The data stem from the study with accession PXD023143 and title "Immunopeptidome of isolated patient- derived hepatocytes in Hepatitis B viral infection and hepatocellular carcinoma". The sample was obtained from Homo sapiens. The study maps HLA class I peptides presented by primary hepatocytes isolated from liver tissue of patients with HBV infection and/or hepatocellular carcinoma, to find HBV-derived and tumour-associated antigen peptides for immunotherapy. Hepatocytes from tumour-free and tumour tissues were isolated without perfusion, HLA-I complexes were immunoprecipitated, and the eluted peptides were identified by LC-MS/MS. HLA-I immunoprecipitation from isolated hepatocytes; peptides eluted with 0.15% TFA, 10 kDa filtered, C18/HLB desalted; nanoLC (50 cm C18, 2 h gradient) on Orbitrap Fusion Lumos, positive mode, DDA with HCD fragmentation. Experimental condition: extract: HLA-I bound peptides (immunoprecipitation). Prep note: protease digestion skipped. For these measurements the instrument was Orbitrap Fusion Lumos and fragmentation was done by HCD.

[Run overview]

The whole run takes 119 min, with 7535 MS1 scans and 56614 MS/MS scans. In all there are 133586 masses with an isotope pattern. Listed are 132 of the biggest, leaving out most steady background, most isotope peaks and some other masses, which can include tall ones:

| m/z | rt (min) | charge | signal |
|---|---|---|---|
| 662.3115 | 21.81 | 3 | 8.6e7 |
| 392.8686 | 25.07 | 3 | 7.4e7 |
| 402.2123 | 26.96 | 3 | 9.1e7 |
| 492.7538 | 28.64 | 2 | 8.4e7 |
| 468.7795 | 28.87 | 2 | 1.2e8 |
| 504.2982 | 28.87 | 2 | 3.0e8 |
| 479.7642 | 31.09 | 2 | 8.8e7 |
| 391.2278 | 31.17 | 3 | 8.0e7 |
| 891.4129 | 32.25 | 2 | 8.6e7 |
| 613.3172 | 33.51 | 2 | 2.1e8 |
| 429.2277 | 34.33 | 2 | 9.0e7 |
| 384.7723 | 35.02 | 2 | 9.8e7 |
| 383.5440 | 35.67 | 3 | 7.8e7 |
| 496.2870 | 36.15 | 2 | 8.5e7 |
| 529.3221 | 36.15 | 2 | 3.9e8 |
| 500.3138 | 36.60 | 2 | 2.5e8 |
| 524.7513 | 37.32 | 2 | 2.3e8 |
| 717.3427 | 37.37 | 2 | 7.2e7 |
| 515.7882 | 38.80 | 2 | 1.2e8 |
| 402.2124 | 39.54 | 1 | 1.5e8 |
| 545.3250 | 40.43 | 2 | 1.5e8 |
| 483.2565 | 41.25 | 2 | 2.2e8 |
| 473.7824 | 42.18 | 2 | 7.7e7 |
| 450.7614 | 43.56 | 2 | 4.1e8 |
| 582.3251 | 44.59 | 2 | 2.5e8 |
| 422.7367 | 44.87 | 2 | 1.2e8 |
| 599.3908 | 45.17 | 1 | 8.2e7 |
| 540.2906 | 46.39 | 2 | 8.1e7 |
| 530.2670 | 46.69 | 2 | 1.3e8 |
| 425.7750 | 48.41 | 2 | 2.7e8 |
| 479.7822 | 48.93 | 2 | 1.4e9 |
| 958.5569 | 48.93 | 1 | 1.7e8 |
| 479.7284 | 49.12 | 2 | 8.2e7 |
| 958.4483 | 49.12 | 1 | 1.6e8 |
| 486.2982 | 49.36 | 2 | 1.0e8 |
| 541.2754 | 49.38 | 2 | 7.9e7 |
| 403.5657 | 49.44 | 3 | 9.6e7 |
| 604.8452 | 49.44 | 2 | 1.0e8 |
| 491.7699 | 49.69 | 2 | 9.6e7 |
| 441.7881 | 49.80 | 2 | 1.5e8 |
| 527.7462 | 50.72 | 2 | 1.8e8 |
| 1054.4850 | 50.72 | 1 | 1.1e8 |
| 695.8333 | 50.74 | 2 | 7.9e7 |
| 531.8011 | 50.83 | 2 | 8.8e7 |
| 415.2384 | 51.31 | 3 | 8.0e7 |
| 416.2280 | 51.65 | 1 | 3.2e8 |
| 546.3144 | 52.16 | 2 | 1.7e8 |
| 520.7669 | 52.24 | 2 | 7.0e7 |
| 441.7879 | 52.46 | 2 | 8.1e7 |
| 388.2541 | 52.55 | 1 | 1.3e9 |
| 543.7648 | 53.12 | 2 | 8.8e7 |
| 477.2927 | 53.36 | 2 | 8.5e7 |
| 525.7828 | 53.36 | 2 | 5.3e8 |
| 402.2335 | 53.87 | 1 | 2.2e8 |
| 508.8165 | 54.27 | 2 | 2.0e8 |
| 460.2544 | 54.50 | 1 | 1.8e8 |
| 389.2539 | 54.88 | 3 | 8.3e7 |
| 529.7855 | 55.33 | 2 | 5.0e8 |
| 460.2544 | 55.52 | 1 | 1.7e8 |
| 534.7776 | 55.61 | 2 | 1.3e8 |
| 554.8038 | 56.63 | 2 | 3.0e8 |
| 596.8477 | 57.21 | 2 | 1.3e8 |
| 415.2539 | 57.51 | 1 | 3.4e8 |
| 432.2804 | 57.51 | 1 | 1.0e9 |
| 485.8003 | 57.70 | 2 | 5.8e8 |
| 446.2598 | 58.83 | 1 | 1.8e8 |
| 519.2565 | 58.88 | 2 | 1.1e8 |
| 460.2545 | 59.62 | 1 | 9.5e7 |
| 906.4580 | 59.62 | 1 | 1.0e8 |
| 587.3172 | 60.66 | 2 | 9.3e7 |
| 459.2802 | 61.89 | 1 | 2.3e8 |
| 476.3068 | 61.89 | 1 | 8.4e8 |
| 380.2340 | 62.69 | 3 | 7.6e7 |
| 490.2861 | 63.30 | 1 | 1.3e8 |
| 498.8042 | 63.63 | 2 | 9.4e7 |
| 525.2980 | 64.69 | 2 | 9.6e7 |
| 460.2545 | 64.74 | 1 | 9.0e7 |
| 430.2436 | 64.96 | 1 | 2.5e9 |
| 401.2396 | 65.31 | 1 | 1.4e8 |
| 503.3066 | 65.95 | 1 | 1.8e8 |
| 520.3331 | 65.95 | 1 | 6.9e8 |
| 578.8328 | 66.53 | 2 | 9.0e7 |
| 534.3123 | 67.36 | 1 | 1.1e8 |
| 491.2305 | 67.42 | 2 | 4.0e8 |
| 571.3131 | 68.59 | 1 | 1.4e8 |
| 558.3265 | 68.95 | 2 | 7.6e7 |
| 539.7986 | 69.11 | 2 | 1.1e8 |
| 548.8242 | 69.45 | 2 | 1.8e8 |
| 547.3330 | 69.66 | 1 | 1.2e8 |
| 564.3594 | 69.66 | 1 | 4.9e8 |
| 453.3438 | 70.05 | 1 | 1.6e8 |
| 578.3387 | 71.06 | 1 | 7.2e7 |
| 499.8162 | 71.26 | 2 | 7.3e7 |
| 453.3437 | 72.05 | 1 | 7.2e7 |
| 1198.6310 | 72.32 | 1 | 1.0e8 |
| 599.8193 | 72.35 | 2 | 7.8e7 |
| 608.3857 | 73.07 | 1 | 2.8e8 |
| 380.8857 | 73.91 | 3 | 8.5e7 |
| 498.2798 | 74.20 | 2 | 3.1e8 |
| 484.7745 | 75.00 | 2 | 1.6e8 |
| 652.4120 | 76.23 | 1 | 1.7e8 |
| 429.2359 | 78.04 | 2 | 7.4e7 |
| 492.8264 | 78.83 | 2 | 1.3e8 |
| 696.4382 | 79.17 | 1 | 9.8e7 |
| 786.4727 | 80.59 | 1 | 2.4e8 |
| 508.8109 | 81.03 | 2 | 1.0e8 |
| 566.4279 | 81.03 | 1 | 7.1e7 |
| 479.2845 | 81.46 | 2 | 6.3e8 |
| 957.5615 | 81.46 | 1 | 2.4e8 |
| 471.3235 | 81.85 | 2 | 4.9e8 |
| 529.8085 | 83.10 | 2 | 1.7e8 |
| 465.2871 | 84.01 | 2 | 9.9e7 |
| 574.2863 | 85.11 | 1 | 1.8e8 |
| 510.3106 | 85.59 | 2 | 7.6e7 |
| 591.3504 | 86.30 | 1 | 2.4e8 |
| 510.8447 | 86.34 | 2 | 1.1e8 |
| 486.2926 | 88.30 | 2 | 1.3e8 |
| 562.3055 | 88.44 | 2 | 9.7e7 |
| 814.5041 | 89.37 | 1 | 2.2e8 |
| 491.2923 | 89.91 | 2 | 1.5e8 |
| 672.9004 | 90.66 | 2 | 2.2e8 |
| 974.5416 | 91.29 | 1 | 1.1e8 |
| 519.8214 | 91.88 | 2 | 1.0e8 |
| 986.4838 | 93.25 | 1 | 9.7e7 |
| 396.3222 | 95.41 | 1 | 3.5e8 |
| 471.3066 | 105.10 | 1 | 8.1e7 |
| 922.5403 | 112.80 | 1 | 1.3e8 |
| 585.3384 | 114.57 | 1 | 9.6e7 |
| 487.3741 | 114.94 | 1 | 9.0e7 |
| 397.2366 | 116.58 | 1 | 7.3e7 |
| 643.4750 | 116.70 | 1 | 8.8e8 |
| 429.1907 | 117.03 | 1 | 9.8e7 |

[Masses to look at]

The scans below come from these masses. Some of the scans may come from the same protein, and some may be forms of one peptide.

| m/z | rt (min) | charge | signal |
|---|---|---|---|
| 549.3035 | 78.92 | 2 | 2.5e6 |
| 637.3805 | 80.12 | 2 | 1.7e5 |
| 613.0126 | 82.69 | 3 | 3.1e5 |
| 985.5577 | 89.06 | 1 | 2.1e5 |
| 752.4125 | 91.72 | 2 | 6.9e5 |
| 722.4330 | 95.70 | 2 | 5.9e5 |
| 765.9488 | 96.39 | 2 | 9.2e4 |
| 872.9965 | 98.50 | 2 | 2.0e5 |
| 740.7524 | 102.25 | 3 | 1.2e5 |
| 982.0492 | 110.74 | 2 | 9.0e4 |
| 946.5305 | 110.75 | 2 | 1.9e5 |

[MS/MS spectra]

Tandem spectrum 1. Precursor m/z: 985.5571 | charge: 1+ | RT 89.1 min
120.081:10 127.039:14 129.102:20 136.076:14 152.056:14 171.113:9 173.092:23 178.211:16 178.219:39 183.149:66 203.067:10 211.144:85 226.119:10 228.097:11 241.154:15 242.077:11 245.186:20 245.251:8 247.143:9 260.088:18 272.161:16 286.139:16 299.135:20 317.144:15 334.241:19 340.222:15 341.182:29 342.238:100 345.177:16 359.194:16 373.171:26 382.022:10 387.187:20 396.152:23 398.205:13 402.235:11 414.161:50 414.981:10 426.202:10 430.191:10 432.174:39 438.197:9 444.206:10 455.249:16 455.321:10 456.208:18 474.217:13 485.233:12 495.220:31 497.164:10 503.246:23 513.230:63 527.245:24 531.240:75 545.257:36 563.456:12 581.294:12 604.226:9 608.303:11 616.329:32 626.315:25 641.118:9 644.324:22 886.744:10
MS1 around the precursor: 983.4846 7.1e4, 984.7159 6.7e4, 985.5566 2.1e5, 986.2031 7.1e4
Interpretation: TAVDSGIPLL
How sure: 99%
Protein: Carbamoyl-phosphate synthase [ammonia], mitochondrial (CPS1, P31327)
Annotated peaks:
173.092 b2
242.077 DSG-H2O internal
245.186 y2
260.088 DSG internal
272.161 b3
286.139 AVD internal
342.238 y3
359.194 a4
373.171 AVDS internal
387.187 b4
455.321 y4
456.208 b5-H2O
474.217 b5
503.246 a6
513.230 b6-H2O
531.240 b6
616.329 a7
626.315 b7-H2O
644.324 b7

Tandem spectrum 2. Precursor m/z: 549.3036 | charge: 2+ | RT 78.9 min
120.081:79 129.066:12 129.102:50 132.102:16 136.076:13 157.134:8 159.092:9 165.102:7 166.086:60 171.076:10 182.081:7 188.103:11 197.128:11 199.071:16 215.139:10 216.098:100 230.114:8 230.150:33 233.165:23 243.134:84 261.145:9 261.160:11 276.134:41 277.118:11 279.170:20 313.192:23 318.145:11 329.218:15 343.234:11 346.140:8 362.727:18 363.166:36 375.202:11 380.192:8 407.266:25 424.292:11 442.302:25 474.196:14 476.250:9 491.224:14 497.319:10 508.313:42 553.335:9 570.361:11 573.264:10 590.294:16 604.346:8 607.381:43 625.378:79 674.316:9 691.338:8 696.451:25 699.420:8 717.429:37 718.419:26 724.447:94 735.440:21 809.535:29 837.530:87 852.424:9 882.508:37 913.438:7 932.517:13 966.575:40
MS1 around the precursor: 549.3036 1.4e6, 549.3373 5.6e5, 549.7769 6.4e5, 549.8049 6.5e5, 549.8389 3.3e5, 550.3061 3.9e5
Interpretation: TNFQVTKLF
How sure: 99%
Protein: Carbamoyl-phosphate synthase [ammonia], mitochondrial (CPS1, P31327)
Annotated peaks:
120.081 immonium F
166.086 y1
188.103 a2
199.071 b2-NH3
216.098 b2
230.150 TK internal
261.160 y2-H2O
276.134 FQ internal
279.170 y2
329.218 VTK internal
343.234 TKL internal
346.140 b3-NH3
363.166 b3
375.202 FQV internal
407.266 y3
442.302 VTKL internal
474.196 b4-NH3
476.250 FQVT internal
491.224 b4
508.313 y4
573.264 b5-NH3
590.294 b5
607.381 y5
674.316 b6-NH3
691.338 b6
717.429 y6-H2O
718.419 y6-NH3
735.440 y6
882.508 y7
932.517 b8

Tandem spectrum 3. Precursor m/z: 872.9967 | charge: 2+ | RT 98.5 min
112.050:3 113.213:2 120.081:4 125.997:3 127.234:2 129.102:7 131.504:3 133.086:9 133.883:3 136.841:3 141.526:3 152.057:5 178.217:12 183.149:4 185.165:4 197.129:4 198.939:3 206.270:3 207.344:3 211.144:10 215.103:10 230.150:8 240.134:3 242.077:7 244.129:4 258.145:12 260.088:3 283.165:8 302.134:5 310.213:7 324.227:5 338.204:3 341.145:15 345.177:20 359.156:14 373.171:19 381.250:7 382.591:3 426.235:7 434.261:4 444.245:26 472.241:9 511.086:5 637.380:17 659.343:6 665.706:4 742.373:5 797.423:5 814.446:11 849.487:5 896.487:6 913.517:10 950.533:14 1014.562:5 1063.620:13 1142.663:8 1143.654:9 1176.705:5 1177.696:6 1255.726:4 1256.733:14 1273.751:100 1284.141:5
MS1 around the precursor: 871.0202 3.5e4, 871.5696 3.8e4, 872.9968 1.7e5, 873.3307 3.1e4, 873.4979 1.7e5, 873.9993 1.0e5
Interpretation: VDSGIPLLTNFQVTKL
How sure: 99%
Protein: Carbamoyl-phosphate synthase [ammonia], mitochondrial (CPS1, P31327)
Annotated peaks:
120.081 immonium F
183.149 IP-CO internal
211.144 IP internal
215.103 b2
230.150 TK internal
240.134 SGI-H2O internal
242.077 DSG-H2O internal
258.145 SGI internal
260.088 DSG internal
302.134 b3
324.227 IPL internal
341.145 b4-H2O
359.156 b4
373.171 DSGI internal
381.250 GIPL internal
444.245 a5
472.241 b5
637.380 y11²⁺
849.487 y7
950.533 y8
1063.620 y9
1176.705 y10
1256.733 y11-NH3
1273.751 y11

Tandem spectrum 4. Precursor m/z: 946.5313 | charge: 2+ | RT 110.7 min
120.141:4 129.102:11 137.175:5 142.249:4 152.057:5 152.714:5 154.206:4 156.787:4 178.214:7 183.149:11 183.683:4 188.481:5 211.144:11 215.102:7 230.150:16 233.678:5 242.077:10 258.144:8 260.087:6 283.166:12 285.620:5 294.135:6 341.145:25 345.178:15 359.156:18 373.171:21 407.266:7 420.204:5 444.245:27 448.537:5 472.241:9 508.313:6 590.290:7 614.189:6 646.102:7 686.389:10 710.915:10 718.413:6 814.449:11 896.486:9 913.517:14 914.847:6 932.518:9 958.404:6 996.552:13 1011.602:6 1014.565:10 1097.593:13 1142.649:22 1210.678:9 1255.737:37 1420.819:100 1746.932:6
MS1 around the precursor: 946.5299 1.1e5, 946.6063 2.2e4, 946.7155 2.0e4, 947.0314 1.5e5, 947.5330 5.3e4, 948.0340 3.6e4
Compared with scan 3, the neutral mass is about 147.07 Da heavier. Recurring here: scan 3's b2, b4 and b5. Shifted by that mass, divided by the ion's charge: that scan's y7 to 996.552 (y8 here), y8 to 1097.593 (y9 here), y9 to 1210.678 (y10 here), y11 to 1420.819 (y12 here), y11²⁺ to 710.915 (y12²⁺ here).
Interpretation: VDSGIPLLTNFQVTKLF
How sure: 99%
Protein: Carbamoyl-phosphate synthase [ammonia], mitochondrial (CPS1, P31327)
Annotated peaks:
215.102 b2
242.077 DSG-H2O internal
258.144 SGI internal
260.087 DSG internal
341.145 b4-H2O
359.156 b4
373.171 DSGI internal
407.266 y3
444.245 a5
472.241 b5
508.313 y4
686.389 PLLTNF internal
710.915 y12²⁺
718.413 y6-NH3
996.552 y8
1097.593 y9
1210.678 y10
1420.819 y12

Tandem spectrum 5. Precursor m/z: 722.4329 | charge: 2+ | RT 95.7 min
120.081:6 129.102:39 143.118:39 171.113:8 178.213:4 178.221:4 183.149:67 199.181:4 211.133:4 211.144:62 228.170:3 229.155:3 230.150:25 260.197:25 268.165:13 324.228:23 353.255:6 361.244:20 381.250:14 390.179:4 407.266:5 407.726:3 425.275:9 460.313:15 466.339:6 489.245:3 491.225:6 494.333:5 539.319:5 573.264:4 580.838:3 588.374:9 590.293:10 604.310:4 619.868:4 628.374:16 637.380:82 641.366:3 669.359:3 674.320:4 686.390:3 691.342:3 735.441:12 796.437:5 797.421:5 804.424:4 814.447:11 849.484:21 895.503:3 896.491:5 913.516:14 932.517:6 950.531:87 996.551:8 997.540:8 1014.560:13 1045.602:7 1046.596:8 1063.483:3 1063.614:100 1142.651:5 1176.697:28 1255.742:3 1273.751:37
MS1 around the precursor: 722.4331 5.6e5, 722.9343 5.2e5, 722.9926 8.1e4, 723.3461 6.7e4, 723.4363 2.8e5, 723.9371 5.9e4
Compared with scan 3, this peptide measures about 301.13 Da lighter. Shared peaks include scan 3's y7, y8, y9, y10, y11 and y11²⁺. Shifted by that mass: that scan's b5 to 171.113 (b2 here).
Interpretation: GIPLLTNFQVTKL
How sure: 99%
Protein: Carbamoyl-phosphate synthase [ammonia], mitochondrial (CPS1, P31327)
Annotated peaks:
120.081 immonium F
143.118 a2
171.113 b2
183.149 IP-CO internal
211.144 IP internal
230.150 TK internal
260.197 y2
268.165 b3
324.228 IPL internal
353.255 a4
361.244 y3
381.250 b4
390.179 NFQ internal
425.275 PLLT internal
460.313 y4
466.339 a5
489.245 NFQV internal
491.225 TNFQ internal
494.333 b5
539.319 PLLTN internal
588.374 y5
628.374 y11-H2O²⁺
637.380 y11²⁺
686.390 PLLTNF internal
735.441 y6
849.484 y7
932.517 y8-H2O
950.531 y8
1045.602 y9-H2O
1046.596 y9-NH3
1063.614 y9
1176.697 y10
1255.742 y11-H2O
1273.751 y11

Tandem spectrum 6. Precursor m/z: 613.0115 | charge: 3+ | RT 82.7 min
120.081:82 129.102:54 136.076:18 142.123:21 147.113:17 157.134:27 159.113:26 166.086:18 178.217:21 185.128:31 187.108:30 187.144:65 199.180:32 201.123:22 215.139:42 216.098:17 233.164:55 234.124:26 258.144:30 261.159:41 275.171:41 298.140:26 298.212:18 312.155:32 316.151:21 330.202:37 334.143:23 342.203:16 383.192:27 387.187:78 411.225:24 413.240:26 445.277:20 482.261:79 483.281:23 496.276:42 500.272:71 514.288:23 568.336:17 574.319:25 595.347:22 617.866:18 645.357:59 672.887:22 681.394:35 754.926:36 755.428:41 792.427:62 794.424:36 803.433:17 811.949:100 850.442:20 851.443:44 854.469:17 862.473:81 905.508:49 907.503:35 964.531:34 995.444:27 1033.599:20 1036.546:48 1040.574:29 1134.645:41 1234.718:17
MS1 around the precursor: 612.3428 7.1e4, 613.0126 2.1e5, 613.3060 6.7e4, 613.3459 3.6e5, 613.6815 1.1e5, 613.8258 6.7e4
Interpretation: LTNFQVTKLFAEAVQK
How sure: 99%
Protein: Carbamoyl-phosphate synthase [ammonia], mitochondrial (CPS1, P31327)
Annotated peaks:
120.081 immonium F
129.102 y1-H2O
147.113 y1
187.144 a2
215.139 b2
258.144 y2-NH3
275.171 y2
312.155 b3-NH3
445.277 y4
574.319 y5
645.357 y6
681.394 y12²⁺
754.926 y13²⁺
755.428 y13²⁺ 13C
792.427 y7
803.433 y14-NH3²⁺
811.949 y14²⁺
862.473 y15²⁺
905.508 y8
1033.599 y9
1134.645 y10

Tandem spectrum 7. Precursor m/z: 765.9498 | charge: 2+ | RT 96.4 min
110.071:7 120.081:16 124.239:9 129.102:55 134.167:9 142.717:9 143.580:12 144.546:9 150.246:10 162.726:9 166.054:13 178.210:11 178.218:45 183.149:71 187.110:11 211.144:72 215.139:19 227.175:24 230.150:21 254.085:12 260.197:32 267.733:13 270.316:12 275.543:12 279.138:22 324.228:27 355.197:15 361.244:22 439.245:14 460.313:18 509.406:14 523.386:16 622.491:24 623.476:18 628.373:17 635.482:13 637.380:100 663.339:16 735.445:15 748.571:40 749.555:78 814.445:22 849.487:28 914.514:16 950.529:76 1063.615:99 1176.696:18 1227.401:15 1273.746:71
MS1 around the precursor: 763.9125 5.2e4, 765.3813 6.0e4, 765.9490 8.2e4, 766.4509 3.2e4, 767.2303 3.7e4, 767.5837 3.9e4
Compared with scan 5, this peptide measures about 87.03 Da heavier. Shared peaks include that scan's y4, y6, y7, y8, y9, y10, y11 and y11²⁺. Moved by the same mass: that scan's b3 to 355.197 (b4 here).
Interpretation: SGIPLLTNFQVTKL
How sure: 99%
Protein: Carbamoyl-phosphate synthase [ammonia], mitochondrial (CPS1, P31327)
Annotated peaks:
120.081 immonium F
183.149 IP-CO internal
211.144 IP internal
215.139 LT internal
227.175 LL internal
230.150 a3
260.197 y2
324.228 IPL internal
355.197 b4
361.244 y3
460.313 y4
628.373 y11-H2O²⁺
637.380 y11²⁺
735.445 y6
849.487 y7
950.529 y8
1063.615 y9
1176.696 y10
1273.746 y11

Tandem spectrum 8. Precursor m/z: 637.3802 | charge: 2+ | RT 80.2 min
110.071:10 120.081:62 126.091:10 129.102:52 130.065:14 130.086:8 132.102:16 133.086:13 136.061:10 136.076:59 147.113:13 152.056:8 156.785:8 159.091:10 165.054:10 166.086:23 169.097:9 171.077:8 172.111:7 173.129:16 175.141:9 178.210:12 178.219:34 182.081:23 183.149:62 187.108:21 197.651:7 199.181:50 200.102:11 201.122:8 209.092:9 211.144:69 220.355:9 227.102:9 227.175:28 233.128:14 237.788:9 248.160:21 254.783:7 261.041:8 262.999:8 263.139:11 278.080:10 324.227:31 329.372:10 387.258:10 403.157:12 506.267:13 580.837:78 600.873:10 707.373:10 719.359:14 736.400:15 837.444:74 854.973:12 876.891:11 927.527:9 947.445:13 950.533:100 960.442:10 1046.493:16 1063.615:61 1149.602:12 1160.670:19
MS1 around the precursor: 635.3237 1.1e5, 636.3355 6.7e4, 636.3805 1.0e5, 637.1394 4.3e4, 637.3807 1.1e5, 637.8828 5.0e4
Interpretation: IPLLTNFQVTK
How sure: 99%
Protein: Carbamoyl-phosphate synthase [ammonia], mitochondrial (CPS1, P31327)
Annotated peaks:
120.081 immonium F
129.102 y1-H2O
130.086 y1-NH3
147.113 y1
173.129 VT-CO internal
183.149 a2
199.181 LL-CO internal
201.122 VT internal
211.144 b2
227.175 LL internal
248.160 y2
324.227 b3
580.837 y10²⁺
736.400 y6
837.444 y7
927.527 b8
950.533 y8
1063.615 y9
1160.670 y10

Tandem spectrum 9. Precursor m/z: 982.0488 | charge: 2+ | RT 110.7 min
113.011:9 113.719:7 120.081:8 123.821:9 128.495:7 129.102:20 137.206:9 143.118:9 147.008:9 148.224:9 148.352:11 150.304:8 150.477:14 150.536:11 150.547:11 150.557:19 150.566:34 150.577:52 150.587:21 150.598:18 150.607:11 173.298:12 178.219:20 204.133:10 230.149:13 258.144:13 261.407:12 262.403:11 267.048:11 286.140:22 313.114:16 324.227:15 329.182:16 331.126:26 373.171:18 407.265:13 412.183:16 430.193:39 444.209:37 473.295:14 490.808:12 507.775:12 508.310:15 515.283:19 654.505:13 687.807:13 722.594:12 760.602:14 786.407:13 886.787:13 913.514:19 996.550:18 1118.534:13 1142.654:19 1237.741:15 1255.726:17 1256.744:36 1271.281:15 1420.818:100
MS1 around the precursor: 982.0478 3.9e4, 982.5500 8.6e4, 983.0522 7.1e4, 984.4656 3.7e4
Against scan 4, the neutral mass is about 71.04 Da heavier. Recurring here: scan 4's y3, y4, y8 and y12. Shifted by that mass: scan 4's b2 to 286.140 (b3 here), b4 to 430.193 (b5 here).
Interpretation: AVDSGIPLLTNFQVTKLF
How sure: 90%
Protein: Carbamoyl-phosphate synthase [ammonia], mitochondrial (CPS1, P31327)
Annotated peaks:
120.081 immonium F
143.118 a2
258.144 a3
286.140 b3
324.227 IPL internal
329.182 LTN internal
373.171 b4
407.265 y3
412.183 b5-H2O
430.193 b5
508.310 y4
996.550 y8
1420.818 y12

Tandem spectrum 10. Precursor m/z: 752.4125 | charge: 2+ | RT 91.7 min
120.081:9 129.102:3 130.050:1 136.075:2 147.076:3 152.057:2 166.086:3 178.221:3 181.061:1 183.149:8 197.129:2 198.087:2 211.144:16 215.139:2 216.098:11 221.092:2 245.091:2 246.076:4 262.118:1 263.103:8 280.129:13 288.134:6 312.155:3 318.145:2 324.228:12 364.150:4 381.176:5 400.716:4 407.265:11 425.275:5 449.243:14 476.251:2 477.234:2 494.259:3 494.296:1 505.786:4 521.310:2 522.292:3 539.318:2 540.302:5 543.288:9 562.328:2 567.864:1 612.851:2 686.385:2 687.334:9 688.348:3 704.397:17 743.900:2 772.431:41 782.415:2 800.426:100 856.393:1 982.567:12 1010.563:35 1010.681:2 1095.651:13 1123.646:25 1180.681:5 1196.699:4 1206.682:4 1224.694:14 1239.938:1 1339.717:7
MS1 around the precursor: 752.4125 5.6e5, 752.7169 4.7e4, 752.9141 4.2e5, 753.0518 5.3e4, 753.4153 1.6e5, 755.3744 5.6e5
Interpretation: RTAVDSGIPLLTNF
How sure: 99%
Protein: Carbamoyl-phosphate synthase [ammonia], mitochondrial (CPS1, P31327)
Annotated peaks:
120.081 immonium F
166.086 y1
183.149 IP-CO internal
197.129 LT-H2O internal
198.087 TN-H2O internal
211.144 IP internal
215.139 LT internal
216.098 TN internal
262.118 y2-H2O
263.103 y2-NH3
280.129 y2
324.228 IPL internal
364.150 y3-NH3
381.176 y3
400.716 b8²⁺
425.275 PLLT internal
449.243 b9²⁺
476.251 y4-H2O
477.234 y4-NH3
494.259 y4
505.786 b10²⁺
539.318 PLLTN internal
543.288 b5
562.328 b11²⁺
612.851 b12²⁺
686.385 y6-H2O
704.397 y6
743.900 p-NH3²⁺
772.431 a8
782.415 b8-H2O
800.426 b8
982.567 a10
1010.563 b10
1095.651 a11
1123.646 b11
1196.699 a12
1206.682 b12-H2O
1224.694 b12

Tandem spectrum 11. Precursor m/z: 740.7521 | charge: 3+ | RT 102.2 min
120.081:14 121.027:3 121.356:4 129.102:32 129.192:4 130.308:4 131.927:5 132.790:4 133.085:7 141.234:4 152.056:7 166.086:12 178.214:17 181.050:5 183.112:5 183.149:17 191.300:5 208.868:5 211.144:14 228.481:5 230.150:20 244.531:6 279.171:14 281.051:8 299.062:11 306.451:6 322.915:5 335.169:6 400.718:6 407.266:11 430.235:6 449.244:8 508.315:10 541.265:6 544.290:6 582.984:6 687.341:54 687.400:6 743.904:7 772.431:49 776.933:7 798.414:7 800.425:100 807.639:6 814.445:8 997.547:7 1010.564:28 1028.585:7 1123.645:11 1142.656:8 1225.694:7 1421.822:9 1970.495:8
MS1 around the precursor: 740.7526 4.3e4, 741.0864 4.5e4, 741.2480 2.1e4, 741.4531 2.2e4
Against scan 9, the neutral mass is about 257.15 Da heavier. Shared peaks include scan 9's y3 and y4. Shifted by that mass: that scan's b5 to 687.341 (b7 here).
Interpretation: RTAVDSGIPLLTNFQVTKLF
How sure: 90%
Protein: Carbamoyl-phosphate synthase [ammonia], mitochondrial (CPS1, P31327)
Annotated peaks:
120.081 immonium F
166.086 y1
183.149 IP-CO internal
211.144 IP internal
230.150 TK internal
279.171 y2
335.169 b7-H2O²⁺
400.718 b8²⁺
407.266 y3
449.244 b9²⁺
508.315 y4
687.341 b7
772.431 a8
800.425 b8
1010.564 b10
1123.645 b11

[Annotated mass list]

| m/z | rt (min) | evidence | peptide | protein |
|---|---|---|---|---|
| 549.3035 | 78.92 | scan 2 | TNFQVTKLF | CPS1 |
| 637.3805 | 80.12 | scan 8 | IPLLTNFQVTK | CPS1 |
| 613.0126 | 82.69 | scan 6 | LTNFQVTKLFAEAVQK | CPS1 |
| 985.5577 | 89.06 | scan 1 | TAVDSGIPLL | CPS1 |
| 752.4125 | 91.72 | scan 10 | RTAVDSGIPLLTNF | CPS1 |
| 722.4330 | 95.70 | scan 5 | GIPLLTNFQVTKL | CPS1 |
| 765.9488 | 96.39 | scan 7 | SGIPLLTNFQVTKL | CPS1 |
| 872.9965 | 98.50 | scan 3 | VDSGIPLLTNFQVTKL | CPS1 |
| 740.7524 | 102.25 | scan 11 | RTAVDSGIPLLTNFQVTKLF | CPS1 |
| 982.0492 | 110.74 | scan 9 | AVDSGIPLLTNFQVTKLF | CPS1 |
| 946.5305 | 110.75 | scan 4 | VDSGIPLLTNFQVTKLF | CPS1 |

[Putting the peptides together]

- Scans 1, 2, 3, 4, 5, 6, 7, 8, 9, 10 and 11: 11 peptides of Carbamoyl-phosphate synthase [ammonia], mitochondrial (CPS1, P31327). These scans cover residues 1454-1479 of its 1500 residues.